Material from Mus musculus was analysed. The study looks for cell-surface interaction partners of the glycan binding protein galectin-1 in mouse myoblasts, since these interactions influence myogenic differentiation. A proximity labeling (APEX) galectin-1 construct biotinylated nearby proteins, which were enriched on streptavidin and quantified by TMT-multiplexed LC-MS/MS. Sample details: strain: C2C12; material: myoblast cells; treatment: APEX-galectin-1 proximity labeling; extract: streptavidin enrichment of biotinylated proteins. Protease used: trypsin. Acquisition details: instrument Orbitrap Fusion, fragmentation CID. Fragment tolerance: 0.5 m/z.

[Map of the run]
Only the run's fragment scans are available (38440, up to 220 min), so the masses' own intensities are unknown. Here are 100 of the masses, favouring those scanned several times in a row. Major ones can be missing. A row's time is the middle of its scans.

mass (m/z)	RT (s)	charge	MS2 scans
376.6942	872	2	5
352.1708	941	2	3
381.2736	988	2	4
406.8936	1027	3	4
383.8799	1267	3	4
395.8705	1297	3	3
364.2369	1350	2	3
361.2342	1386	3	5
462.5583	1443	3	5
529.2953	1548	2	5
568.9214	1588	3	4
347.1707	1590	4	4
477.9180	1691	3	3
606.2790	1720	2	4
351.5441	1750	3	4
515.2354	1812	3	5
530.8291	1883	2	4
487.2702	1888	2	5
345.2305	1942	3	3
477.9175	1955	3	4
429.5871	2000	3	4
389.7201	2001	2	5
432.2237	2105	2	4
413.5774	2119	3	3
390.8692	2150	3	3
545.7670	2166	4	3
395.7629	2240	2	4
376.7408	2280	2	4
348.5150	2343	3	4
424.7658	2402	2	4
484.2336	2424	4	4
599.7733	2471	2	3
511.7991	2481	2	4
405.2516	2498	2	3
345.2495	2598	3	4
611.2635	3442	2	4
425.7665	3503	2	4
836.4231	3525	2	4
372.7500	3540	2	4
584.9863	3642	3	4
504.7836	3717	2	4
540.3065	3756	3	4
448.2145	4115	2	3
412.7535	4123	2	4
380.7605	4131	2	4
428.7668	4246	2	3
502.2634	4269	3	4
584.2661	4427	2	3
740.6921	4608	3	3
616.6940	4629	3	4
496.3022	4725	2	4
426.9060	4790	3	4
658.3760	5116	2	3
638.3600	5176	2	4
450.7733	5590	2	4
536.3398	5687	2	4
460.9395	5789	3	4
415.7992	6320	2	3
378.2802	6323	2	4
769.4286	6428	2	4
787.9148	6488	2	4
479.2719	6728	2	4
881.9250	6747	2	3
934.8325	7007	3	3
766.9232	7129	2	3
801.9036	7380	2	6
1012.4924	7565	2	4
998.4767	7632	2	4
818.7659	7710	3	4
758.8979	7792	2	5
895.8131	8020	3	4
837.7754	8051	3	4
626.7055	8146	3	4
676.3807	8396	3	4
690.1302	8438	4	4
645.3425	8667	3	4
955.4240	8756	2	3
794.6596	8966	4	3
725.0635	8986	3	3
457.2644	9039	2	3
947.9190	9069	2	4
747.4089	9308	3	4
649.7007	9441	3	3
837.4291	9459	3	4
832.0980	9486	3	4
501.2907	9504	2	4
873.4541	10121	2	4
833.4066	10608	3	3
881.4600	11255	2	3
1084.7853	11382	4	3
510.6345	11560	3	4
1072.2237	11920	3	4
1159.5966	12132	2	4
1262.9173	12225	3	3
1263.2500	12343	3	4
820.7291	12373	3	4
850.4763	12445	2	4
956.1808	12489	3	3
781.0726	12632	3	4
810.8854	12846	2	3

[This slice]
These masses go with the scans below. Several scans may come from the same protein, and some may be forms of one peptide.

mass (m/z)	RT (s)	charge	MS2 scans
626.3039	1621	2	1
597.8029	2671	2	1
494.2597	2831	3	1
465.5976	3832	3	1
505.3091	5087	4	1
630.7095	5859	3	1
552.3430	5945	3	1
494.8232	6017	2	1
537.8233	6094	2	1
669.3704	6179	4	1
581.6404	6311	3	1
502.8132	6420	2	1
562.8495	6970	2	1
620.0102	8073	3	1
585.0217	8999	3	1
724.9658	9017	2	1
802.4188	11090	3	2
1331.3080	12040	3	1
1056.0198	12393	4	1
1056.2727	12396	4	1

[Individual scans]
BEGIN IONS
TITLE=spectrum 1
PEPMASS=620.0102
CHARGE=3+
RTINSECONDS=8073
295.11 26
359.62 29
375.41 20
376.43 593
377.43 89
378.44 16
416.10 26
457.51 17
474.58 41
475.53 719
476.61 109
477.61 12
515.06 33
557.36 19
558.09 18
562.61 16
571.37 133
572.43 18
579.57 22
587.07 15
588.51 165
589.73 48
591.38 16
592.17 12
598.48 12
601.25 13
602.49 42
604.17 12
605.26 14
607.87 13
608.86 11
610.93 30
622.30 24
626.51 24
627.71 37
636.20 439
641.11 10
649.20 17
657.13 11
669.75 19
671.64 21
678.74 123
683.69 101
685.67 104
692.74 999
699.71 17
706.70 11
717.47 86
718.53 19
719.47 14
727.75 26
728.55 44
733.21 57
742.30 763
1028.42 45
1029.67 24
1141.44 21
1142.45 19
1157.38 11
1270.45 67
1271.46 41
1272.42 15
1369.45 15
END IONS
ID: FHDIISDAEIEIVK[TMT6plex]
Probability: 90%
Also possible: none found
Peaks accounted for: 376.43 [y1], 377.43 [y1 iso1], 416.10 [y5++], 475.53 [y2], 476.61 [y2 iso1], 515.06 [b9++], 588.51 [y3], 626.51 [b5], 636.20 [b11++], 683.69 [b12-H2O++], 692.74 [b12++], 717.47 [y4], 718.53 [y4 iso1], 742.30 [b13++], 1028.42 [b9], 1141.44 [b10], 1142.45 [b10 iso1], 1270.45 [b11], 1271.46 [b11 iso1]

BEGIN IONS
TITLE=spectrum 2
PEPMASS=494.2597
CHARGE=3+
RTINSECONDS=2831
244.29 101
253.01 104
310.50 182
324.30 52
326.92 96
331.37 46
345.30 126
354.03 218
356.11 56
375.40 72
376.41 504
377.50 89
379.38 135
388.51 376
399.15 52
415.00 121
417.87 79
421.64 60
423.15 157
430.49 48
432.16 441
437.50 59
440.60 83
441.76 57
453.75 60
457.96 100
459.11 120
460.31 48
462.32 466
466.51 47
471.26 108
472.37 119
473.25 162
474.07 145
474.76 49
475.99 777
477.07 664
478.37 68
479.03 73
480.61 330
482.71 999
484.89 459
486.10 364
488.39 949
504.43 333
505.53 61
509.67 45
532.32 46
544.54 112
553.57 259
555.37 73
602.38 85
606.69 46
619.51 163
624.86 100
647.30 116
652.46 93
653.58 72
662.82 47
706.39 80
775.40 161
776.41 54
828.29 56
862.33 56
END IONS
ID: [TMT6plex]-SASGDQSDQK[TMT6plex]
Probability: 99%
Also possible: none found
Peaks accounted for: 253.01 [y2++], 310.50 [y3++], 324.30 [b5++], 354.03 [y4++], 376.41 [y1], 377.50 [y1 iso1], 379.38 [b6-H2O++], 388.51 [b6++], 417.87 [y5++], 432.16 [b7++], 480.61 [b8-H2O++], 488.39 [precursor-H2O+++], 504.43 [y2], 505.53 [y2 iso1], 532.32 [b4], 544.54 [b9-H2O++], 553.57 [b9++], 619.51 [y3], 647.30 [b5], 775.40 [b6], 776.41 [b6 iso1]

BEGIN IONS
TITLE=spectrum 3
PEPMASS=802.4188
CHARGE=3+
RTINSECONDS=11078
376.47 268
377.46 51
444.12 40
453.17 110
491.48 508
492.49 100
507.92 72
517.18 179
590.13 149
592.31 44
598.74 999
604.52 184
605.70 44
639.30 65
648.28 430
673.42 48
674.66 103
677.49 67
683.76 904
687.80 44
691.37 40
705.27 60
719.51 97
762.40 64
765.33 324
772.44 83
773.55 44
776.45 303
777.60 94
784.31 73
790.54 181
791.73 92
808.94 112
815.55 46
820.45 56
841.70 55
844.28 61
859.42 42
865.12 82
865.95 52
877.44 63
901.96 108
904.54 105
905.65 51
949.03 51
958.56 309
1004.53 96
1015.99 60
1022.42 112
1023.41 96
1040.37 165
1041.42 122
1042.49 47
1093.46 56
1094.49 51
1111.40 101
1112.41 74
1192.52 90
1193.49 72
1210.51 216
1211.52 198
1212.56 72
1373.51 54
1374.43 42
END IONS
ID: VSVLDYLSYAVYQQGDLDK[TMT6plex]
Probability: 99%
Also possible: none found
Peaks accounted for: 376.47 [y1], 377.46 [y1 iso1], 491.48 [y2], 492.49 [y2 iso1], 517.18 [y7++], 598.74 [y8++], 604.52 [y3], 605.70 [y3 iso1], 648.28 [y9++], 674.66 [y10-H2O++], 677.49 [b6], 683.76 [y10++], 719.51 [y4], 765.33 [y11++], 772.44 [b7-H2O], 773.55 [b7-H2O iso1], 776.45 [y5], 777.60 [y5 iso1], 790.54 [b7], 791.73 [b7 iso1], 815.55 [b14++], 844.28 [b15++], 859.42 [b8-H2O], 865.12 [y13++], 877.44 [b8], 904.54 [y6], 905.65 [y6 iso1], 949.03 [b17-H2O++], 1040.37 [b9], 1041.42 [b9 iso1], 1111.40 [b10], 1112.41 [b10 iso1], 1210.51 [b11], 1211.52 [b11 iso1]

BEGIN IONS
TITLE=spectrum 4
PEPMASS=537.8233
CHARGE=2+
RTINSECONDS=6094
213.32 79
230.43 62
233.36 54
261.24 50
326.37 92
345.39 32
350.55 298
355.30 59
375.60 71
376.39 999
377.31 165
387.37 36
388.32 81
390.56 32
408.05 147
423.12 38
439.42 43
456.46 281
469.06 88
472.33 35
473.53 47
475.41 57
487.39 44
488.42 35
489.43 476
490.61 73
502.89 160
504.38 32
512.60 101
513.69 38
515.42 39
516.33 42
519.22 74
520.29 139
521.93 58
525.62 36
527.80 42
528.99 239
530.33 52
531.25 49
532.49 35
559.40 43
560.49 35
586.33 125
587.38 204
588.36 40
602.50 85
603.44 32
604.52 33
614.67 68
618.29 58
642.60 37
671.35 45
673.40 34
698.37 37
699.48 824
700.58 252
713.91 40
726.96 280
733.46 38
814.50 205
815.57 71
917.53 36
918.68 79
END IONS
ID: YPDPLIK[TMT6plex]
Probability: 99%
Also possible: none found
Peaks accounted for: 261.24 [b2], 350.55 [y4++], 376.39 [y1], 377.31 [y1 iso1], 408.05 [y5++], 456.46 [y6++], 489.43 [y2], 490.61 [y2 iso1], 528.99 [precursor-H2O++], 586.33 [b5], 602.50 [y3], 603.44 [y3 iso1], 699.48 [y4], 700.58 [y4 iso1], 814.50 [y5], 815.57 [y5 iso1]

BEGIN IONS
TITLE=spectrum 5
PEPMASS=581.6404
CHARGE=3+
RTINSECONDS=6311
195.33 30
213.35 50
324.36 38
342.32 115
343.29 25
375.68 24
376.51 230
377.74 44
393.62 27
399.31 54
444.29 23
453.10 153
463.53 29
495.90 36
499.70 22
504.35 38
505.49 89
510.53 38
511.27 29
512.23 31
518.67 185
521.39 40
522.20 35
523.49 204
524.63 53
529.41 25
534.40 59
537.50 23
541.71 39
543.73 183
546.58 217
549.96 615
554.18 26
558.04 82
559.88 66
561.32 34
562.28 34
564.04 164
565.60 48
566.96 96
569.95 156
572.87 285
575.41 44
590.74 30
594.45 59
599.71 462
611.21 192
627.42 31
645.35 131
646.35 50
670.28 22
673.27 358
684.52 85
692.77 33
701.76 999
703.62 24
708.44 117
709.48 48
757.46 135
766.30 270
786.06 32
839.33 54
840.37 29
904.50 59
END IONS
ID: DPEGFVGHPVNAFK[TMT6plex]
Probability: 99%
Also possible: none found
Peaks accounted for: 213.35 [b2], 324.36 [b3-H2O], 342.32 [b3], 376.51 [y1], 399.31 [b4], 453.10 [y6++], 518.67 [b10++], 523.49 [y2], 524.63 [y2 iso1], 543.73 [y13+++], 546.58 [b5], 549.96 [y8++], 575.41 [b11++], 594.45 [y3], 599.71 [y9++], 611.21 [b12++], 627.42 [b6-H2O], 645.35 [b6], 646.35 [b6 iso1], 673.27 [y10++], 684.52 [b13++ or b7-H2O], 701.76 [y11++], 708.44 [y4], 709.48 [y4 iso1], 766.30 [y12++]

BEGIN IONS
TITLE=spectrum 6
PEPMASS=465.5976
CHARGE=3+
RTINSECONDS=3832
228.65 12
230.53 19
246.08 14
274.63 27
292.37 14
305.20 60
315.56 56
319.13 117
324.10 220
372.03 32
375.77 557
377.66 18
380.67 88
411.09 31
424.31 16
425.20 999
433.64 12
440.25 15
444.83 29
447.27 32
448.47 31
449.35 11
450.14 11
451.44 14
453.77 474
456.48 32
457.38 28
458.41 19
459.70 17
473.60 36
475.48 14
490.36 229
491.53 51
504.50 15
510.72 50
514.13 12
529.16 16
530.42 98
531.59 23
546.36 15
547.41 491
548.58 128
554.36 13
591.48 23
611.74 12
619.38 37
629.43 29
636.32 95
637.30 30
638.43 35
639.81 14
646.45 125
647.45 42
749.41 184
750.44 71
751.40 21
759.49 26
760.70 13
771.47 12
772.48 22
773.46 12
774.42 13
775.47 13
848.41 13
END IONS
ID: HAAC[Carbamidomethyl]PVLVGNK[TMT6plex]
Probability: 99%
Also possible: none found
Peaks accounted for: 319.13 [b6++], 324.10 [y4++], 380.67 [y5++], 425.20 [b8++], 490.36 [y2], 491.53 [y2 iso1], 530.42 [y3-NH3], 531.59 [y3-NH3 iso1], 547.41 [y3], 548.58 [y3 iso1], 636.32 [b6], 637.30 [b6 iso1], 646.45 [y4], 647.45 [y4 iso1], 749.41 [b7], 750.44 [b7 iso1], 759.49 [y5]

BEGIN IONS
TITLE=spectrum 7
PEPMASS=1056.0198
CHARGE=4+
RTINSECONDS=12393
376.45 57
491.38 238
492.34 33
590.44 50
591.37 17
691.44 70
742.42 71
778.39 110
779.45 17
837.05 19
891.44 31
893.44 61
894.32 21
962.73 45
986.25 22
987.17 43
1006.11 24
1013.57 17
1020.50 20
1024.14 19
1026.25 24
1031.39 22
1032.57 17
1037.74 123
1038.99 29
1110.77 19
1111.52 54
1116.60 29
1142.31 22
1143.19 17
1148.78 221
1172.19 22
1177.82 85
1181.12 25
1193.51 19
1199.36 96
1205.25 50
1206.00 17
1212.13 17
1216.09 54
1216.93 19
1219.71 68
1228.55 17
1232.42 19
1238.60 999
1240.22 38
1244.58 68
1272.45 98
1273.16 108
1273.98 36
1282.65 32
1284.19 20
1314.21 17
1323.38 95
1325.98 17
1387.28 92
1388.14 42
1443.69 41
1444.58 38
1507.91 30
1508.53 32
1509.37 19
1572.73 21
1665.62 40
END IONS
ID: [TMT6plex]-VAYTEADYYHTELWMEQALTQLEEGELSTVDK[TMT6plex]
Probability: 99%
Also possible: none found
Peaks accounted for: 376.45 [y1], 491.38 [y2], 492.34 [y2 iso1], 590.44 [y3], 591.37 [y3 iso1], 691.44 [y4], 778.39 [y5], 779.45 [y5 iso1], 893.44 [b13++], 1020.50 [y7], 1216.09 [b18++], 1272.45 [b19++], 1323.38 [b20++], 1387.28 [b21++], 1443.69 [b22++], 1508.53 [b23++], 1572.73 [b24++]

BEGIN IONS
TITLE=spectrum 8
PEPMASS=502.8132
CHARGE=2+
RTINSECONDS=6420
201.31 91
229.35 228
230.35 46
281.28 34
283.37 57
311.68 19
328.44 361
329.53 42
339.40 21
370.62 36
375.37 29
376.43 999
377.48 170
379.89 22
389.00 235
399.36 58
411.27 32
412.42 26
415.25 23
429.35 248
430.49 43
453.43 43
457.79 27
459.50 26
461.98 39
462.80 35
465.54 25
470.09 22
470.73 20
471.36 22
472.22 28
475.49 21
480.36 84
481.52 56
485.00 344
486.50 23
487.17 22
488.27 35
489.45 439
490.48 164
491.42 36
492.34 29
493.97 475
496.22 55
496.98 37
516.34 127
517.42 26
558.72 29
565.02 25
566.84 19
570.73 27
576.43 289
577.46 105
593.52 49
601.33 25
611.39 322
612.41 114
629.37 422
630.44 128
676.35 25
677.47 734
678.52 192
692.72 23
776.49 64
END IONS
ID: DLVTSLK[TMT6plex]
Probability: 95%
Also possible: none found
Peaks accounted for: 201.31 [a2], 229.35 [b2], 328.44 [b3], 376.43 [y1], 377.48 [y1 iso1], 389.00 [y5++], 411.27 [b4-H2O], 429.35 [b4], 430.49 [b4 iso1], 489.45 [y2], 490.48 [y2 iso1], 493.97 [precursor-H2O++], 516.34 [b5], 517.42 [b5 iso1], 576.43 [y3], 577.46 [y3 iso1], 611.39 [b6-H2O], 612.41 [b6-H2O iso1], 629.37 [b6], 630.44 [b6 iso1], 677.47 [y4], 678.52 [y4 iso1], 776.49 [y5]

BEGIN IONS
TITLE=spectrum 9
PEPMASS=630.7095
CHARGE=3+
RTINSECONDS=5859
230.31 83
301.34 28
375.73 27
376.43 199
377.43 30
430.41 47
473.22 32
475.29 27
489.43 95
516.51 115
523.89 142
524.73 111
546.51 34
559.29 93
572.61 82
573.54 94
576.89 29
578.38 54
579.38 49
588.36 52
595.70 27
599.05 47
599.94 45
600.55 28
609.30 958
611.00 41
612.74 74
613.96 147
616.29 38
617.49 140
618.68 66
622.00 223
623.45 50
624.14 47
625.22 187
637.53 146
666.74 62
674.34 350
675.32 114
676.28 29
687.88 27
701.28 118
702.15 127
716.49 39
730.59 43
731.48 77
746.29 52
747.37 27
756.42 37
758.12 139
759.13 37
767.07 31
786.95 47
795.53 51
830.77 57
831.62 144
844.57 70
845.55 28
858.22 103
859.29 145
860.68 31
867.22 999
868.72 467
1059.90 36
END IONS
ID: [TMT6plex]-AEEDK[TMT6plex]LEQIK[TMT6plex]
Probability: 99%
Also possible: none found
Peaks accounted for: 301.34 [b1], 376.43 [y1], 377.43 [y1 iso1], 489.43 [y2], 516.51 [b5++], 559.29 [b3], 609.30 [y6++], 617.49 [y3], 618.68 [y3 iso1], 637.53 [b7++], 674.34 [b4], 675.32 [b4 iso1], 701.28 [b8++], 758.12 [b9++], 795.53 [y9++]

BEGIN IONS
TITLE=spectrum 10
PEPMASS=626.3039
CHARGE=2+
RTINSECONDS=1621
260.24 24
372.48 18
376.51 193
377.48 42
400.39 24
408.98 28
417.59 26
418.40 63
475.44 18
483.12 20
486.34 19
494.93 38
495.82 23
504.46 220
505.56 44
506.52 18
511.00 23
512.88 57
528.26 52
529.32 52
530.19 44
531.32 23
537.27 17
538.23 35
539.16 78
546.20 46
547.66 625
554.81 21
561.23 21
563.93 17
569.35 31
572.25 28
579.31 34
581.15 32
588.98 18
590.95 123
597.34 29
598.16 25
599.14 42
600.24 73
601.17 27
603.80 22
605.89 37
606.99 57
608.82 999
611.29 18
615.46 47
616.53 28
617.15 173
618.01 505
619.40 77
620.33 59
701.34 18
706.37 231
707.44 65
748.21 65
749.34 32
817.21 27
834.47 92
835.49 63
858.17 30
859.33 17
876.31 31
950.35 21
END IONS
Against scan 2, this peptide measures about 229.16 Da lighter. The peaks in common include scan 2's y1, y2 and y3. Shifted by that mass: that scan's b6 to 546.20.
ID: SASGDQSDQK[TMT6plex]
Probability: 99%
Also possible: none found
Peaks accounted for: 376.51 [y1], 377.48 [y1 iso1], 504.46 [y2], 505.56 [y2 iso1], 528.26 [b6-H2O], 546.20 [b6], 547.66 [y8++], 617.15 [precursor-H2O++], 619.40 [y3], 706.37 [y4], 707.44 [y4 iso1], 748.21 [b8], 749.34 [b8 iso1], 834.47 [y5], 835.49 [y5 iso1], 876.31 [b9]

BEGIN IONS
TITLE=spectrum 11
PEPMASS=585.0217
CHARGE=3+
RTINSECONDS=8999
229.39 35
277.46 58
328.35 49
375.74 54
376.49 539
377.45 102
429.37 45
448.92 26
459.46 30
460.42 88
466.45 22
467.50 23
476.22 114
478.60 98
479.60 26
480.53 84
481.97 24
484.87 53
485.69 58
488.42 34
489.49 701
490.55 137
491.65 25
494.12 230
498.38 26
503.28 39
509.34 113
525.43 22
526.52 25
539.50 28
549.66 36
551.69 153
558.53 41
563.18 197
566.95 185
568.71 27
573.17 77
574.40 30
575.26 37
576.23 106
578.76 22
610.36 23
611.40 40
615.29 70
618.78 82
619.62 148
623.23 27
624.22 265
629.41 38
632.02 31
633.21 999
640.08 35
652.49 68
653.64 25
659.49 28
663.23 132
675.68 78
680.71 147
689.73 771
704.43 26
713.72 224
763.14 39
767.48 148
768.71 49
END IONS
Compared with scan 8, this peptide measures about 748.43 Da heavier. Recurring here: scan 8's b3, b4, b6, y1 and y2.
ID: DLVTSLK[TMT6plex]DYIK[TMT6plex]
Probability: 99%
Also possible: none found
Peaks accounted for: 328.35 [b3], 376.49 [y1], 377.45 [y1 iso1], 429.37 [b4], 476.22 [y8+++], 489.49 [y2], 490.55 [y2 iso1], 494.12 [b7++], 509.34 [y9+++], 551.69 [b8++], 563.18 [y5++], 619.62 [y6++], 624.22 [b9-H2O++], 629.41 [b6], 633.21 [b9++], 652.49 [y3], 653.64 [y3 iso1], 663.23 [y7++], 680.71 [b10-H2O++], 689.73 [b10++], 713.72 [y8++], 767.48 [y4]

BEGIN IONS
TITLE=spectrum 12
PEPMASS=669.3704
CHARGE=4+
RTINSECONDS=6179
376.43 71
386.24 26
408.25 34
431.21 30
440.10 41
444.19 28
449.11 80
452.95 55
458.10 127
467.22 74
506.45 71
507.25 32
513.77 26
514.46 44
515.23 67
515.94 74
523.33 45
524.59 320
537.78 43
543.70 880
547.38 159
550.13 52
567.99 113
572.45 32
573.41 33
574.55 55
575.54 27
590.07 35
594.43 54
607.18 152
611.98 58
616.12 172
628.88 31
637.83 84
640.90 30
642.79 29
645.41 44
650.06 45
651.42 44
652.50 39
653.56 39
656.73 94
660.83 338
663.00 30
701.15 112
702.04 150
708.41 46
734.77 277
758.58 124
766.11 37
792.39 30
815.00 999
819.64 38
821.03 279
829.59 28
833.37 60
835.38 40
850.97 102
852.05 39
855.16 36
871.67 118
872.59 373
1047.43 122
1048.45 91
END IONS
Relative to scan 5, this peptide measures about 931.55 Da heavier. Shared peaks include scan 5's y2, y3, y4, y12++ and y13+++.
ID: LTSTATK[TMT6plex]DPEGFVGHPVNAFK[TMT6plex]
Probability: 99%
Also possible: none found
Peaks accounted for: 449.11 [y10+++], 523.33 [y2], 524.59 [b8++], 543.70 [y13+++], 547.38 [a6], 594.43 [y3], 637.83 [b10++], 656.73 [b17+++ or b11-H2O++], 701.15 [y15+++ or y11++], 708.41 [y4], 734.77 [y16+++], 766.11 [y12++], 821.03 [y19+++], 1047.43 [b8], 1048.45 [b8 iso1]

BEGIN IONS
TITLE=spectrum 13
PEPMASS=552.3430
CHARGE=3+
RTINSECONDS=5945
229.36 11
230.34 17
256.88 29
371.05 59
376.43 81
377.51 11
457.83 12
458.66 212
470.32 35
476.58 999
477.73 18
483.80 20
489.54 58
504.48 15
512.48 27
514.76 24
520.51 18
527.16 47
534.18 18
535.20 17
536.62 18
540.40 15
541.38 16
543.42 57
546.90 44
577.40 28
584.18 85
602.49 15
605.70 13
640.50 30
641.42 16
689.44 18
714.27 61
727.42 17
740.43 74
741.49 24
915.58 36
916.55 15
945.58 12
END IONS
ID: LDPGK[TMT6plex]PESILK[TMT6plex]
Probability: 99%
Also possible: none found
Peaks accounted for: 376.43 [y1], 377.51 [y1 iso1], 458.66 [y6++], 476.58 [y9+++], 489.54 [y2], 514.76 [y10+++], 527.16 [b8++], 584.18 [b9++], 640.50 [b10++], 714.27 [y9++], 740.43 [b5], 741.49 [b5 iso1], 915.58 [y6], 916.55 [y6 iso1]

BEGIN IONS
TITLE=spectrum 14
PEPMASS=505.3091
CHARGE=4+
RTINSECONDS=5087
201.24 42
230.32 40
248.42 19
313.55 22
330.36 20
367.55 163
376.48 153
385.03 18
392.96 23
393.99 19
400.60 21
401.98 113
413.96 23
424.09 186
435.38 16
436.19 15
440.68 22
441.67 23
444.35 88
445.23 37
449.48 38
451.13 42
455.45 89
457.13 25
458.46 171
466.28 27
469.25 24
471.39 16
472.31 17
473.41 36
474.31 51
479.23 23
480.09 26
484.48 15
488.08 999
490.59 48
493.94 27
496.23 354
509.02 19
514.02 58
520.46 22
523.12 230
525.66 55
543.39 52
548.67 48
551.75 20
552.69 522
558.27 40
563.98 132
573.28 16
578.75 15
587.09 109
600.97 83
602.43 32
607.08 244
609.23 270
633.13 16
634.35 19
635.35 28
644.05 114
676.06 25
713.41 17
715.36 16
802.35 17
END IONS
ID: AEEDK[TMT6plex]LEQIK[TMT6plex]K[TMT6plex]
Probability: 99%
Also possible: none found
Peaks accounted for: 201.24 [b2], 367.55 [y2++], 376.48 [y1], 401.98 [b5++], 424.09 [y3++], 458.46 [b6++], 488.08 [y4++], 523.12 [b7++], 552.69 [y5++], 563.98 [y8+++], 587.09 [b8++], 607.08 [y9+++], 609.23 [y6++]

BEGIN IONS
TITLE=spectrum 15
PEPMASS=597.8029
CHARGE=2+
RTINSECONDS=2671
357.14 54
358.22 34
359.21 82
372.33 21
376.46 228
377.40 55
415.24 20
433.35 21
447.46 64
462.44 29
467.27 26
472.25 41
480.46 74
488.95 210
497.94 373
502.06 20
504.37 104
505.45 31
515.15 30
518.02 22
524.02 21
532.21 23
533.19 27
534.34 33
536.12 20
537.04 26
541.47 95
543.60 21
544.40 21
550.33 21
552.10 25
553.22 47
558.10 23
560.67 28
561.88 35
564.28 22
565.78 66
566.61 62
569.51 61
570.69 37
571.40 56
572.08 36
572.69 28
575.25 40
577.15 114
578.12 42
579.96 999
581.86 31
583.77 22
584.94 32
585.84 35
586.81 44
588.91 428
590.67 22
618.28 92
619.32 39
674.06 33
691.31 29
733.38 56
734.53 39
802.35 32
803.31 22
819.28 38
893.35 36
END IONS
ID: [TMT6plex]-M[Oxidation]AENELSR
Probability: 90%
Also possible: none found
Peaks accounted for: 504.37 [y4], 505.45 [y4 iso1], 577.15 [b3], 578.12 [b3 iso1], 588.91 [precursor-H2O++], 618.28 [y5], 619.32 [y5 iso1], 691.31 [b4], 802.35 [b5-H2O]

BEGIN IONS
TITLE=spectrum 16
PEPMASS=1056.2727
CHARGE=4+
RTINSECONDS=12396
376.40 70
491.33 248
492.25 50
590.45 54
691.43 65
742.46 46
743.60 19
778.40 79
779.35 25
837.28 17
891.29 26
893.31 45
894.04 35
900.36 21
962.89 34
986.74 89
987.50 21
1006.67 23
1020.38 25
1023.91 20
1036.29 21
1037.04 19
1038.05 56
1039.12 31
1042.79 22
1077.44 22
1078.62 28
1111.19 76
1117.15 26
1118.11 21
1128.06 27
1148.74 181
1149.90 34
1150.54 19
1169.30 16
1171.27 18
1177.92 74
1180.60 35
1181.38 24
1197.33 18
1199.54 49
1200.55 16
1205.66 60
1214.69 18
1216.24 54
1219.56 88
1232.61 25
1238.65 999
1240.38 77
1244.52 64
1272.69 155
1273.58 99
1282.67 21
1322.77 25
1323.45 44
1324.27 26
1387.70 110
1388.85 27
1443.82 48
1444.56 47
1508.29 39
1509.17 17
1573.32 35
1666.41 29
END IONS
ID: [TMT6plex]-VAYTEADYYHTELWMEQALTQLEEGELSTVDK[TMT6plex] isolated at M+1
Probability: 98%
Also possible: none found
Peaks accounted for: 376.40 [y1], 491.33 [y2], 492.25 [y2 iso1], 590.45 [y3], 691.43 [y4], 778.40 [y5], 779.35 [y5 iso1], 986.74 [b14++ or y16-H2O++], 1077.44 [y8], 1216.24 [b18++], 1272.69 [b19++], 1323.45 [b20++], 1443.82 [b22++], 1508.29 [b23++]

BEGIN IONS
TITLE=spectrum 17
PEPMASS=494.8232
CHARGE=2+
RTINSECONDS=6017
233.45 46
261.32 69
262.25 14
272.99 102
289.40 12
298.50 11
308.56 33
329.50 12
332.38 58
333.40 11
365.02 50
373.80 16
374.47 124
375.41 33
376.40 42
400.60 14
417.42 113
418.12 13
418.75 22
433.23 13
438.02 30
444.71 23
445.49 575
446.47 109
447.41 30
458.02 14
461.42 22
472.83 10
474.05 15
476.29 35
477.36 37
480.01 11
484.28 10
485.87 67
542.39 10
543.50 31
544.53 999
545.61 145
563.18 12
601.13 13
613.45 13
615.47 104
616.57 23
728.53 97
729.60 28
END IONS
ID: FILAPAK[TMT6plex]
Probability: 98%
Also possible: none found
Peaks accounted for: 233.45 [a2], 261.32 [b2], 308.56 [y4++], 365.02 [y5++], 374.47 [b3], 375.41 [b3 iso1], 376.40 [y1], 417.42 [a4], 445.49 [b4], 446.47 [b4 iso1], 544.53 [y3], 545.61 [y3 iso1], 615.47 [y4], 616.57 [y4 iso1], 728.53 [y5], 729.60 [y5 iso1]

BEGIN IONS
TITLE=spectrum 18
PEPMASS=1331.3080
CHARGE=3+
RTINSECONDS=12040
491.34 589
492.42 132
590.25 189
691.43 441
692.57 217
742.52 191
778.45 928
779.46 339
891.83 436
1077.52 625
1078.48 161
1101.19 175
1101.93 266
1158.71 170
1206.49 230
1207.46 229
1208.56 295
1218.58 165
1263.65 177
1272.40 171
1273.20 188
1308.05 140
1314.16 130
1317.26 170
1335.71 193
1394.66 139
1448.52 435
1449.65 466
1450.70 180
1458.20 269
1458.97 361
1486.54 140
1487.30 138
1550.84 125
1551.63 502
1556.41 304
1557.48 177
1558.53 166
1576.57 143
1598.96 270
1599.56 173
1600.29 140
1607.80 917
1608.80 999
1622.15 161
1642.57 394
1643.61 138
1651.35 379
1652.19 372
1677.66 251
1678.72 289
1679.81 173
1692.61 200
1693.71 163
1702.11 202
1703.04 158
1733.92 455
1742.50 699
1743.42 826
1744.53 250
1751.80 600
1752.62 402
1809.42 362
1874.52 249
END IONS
Against scan 7, this peptide measures about 229.15 Da lighter. Recurring here: that scan's y2, y3, y4 and y5. Shifted by that mass, divided by the ion's charge: that scan's b18++ to 1101.93, b20++ to 1208.56, b21++ to 1272.40, b24++ to 1458.20.
ID: VAYTEADYYHTELWMEQALTQLEEGELSTVDK[TMT6plex]
Probability: 99%
Also possible: none found
Peaks accounted for: 491.34 [y2], 492.42 [y2 iso1], 590.25 [y3], 691.43 [y4], 692.57 [y4 iso1], 778.45 [y5], 779.46 [y5 iso1], 1077.52 [y8], 1078.48 [y8 iso1], 1101.93 [b18++], 1206.49 [y9], 1208.56 [b20++], 1218.58 [y19++], 1263.65 [b21-H2O++], 1272.40 [b21++], 1335.71 [y10], 1448.52 [y11], 1458.20 [b24++], 1458.97 [y23++], 1486.54 [b25++], 1551.63 [b26++], 1556.41 [b13], 1557.48 [b13 iso1], 1576.57 [y12], 1598.96 [b27-H2O++], 1607.80 [b27++], 1622.15 [y25++], 1651.35 [b28++], 1677.66 [y13], 1702.11 [b29++], 1742.50 [b30-H2O++ or b14], 1751.80 [b30++]

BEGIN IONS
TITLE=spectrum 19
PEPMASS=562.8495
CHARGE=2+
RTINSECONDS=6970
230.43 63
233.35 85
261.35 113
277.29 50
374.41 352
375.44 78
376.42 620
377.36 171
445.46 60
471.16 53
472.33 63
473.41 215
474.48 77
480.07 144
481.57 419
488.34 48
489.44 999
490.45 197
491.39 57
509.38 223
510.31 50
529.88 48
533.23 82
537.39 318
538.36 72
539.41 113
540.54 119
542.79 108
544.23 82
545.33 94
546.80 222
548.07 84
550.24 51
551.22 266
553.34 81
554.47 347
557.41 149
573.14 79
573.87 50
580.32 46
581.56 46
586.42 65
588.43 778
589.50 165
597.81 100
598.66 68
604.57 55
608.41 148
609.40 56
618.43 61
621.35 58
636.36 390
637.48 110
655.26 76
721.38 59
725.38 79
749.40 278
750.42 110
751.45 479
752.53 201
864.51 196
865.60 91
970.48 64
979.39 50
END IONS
ID: YPLYVLK[TMT6plex]
Probability: 99%
Also possible: none found
Peaks accounted for: 233.35 [a2], 261.35 [b2], 374.41 [b3], 375.44 [b3 iso1], 376.42 [y1], 377.36 [y1 iso1], 481.57 [y6++], 489.44 [y2], 490.45 [y2 iso1], 537.39 [b4], 538.36 [b4 iso1], 588.43 [y3], 589.50 [y3 iso1], 608.41 [a5], 618.43 [b5-H2O], 636.36 [b5], 637.48 [b5 iso1], 749.40 [b6], 750.42 [b6 iso1], 751.45 [y4], 752.53 [y4 iso1], 864.51 [y5], 865.60 [y5 iso1]

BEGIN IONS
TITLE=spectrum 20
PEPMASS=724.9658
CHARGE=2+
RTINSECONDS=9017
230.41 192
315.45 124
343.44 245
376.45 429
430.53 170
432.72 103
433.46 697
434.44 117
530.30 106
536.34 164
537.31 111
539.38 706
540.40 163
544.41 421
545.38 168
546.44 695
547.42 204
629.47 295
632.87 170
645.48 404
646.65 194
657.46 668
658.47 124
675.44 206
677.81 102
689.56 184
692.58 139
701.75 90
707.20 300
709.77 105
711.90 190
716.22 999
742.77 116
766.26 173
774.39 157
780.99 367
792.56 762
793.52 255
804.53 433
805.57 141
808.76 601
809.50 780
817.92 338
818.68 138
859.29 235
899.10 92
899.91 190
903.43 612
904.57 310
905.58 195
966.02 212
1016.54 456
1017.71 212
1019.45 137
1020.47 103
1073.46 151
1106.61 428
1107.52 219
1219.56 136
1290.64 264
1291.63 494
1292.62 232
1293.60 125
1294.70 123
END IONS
ID: [TMT6plex]-LSNIFVIGK[TMT6plex]
Probability: 99%
Also possible: none found
Peaks accounted for: 315.45 [a1], 343.44 [b1], 376.45 [y1], 430.53 [b2], 433.46 [y2], 434.44 [y2 iso1], 544.41 [b3], 545.38 [b3 iso1], 546.44 [y3], 547.42 [y3 iso1], 645.48 [y4], 646.65 [y4 iso1], 657.46 [b4], 658.47 [b4 iso1], 716.22 [precursor-H2O++], 792.56 [y5], 793.52 [y5 iso1], 804.53 [b5], 805.57 [b5 iso1], 903.43 [b6], 904.57 [b6 iso1], 1016.54 [b7], 1017.71 [b7 iso1], 1019.45 [y7], 1020.47 [y7 iso1], 1106.61 [y8], 1107.52 [y8 iso1]

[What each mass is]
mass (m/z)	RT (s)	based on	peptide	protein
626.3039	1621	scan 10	SASGDQSDQK[TMT6plex]	P4ha1
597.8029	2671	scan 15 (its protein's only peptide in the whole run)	[TMT6plex]-M[Oxidation]AENELSR	Dnajc14 (rests on one peptide)
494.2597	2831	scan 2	[TMT6plex]-SASGDQSDQK[TMT6plex]	P4ha1
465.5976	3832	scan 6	HAAC[Carbamidomethyl]PVLVGNK[TMT6plex]	P4ha1
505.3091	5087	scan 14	AEEDK[TMT6plex]LEQIK[TMT6plex]K[TMT6plex]	P4ha1
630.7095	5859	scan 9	[TMT6plex]-AEEDK[TMT6plex]LEQIK[TMT6plex]	P4ha1
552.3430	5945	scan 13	LDPGK[TMT6plex]PESILK[TMT6plex]	Mesd
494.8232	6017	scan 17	FILAPAK[TMT6plex]	P4ha1
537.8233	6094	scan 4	YPDPLIK[TMT6plex]	Rps4x
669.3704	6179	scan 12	LTSTATK[TMT6plex]DPEGFVGHPVNAFK[TMT6plex]	P4ha1
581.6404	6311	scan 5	DPEGFVGHPVNAFK[TMT6plex]	P4ha1
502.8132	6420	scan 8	DLVTSLK[TMT6plex]	P4ha1
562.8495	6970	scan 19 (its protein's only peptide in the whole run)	YPLYVLK[TMT6plex]	Cpb2 (rests on one peptide)
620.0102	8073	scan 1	FHDIISDAEIEIVK[TMT6plex]	P4ha1
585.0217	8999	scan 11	DLVTSLK[TMT6plex]DYIK[TMT6plex]	P4ha1
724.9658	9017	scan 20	[TMT6plex]-LSNIFVIGK[TMT6plex]	Rps4x
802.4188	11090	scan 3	VSVLDYLSYAVYQQGDLDK[TMT6plex]	P4ha1
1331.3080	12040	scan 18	VAYTEADYYHTELWMEQALTQLEEGELSTVDK[TMT6plex]	P4ha1
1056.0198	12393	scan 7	[TMT6plex]-VAYTEADYYHTELWMEQALTQLEEGELSTVDK[TMT6plex]	P4ha1
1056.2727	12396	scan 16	[TMT6plex]-VAYTEADYYHTELWMEQALTQLEEGELSTVDK[TMT6plex] isolated at M+1	P4ha1

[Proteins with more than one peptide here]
- Scans 1, 2, 3, 5, 6, 7, 8, 9, 10, 11, 12, 14, 16, 17 and 18: 12 peptides of Prolyl 4-hydroxylase subunit alpha-1 (P4ha1, Q60715). These scans cover residues 37-58, 66-86, 173-223, 261-270, 321-327, 340-353 and 500-510 of its 534 residues.
- Scans 4 and 20: 2 peptides of Small ribosomal subunit protein eS4 (Rps4x, P62702). These scans cover residues 149-155 and 222-230 of its 263 residues.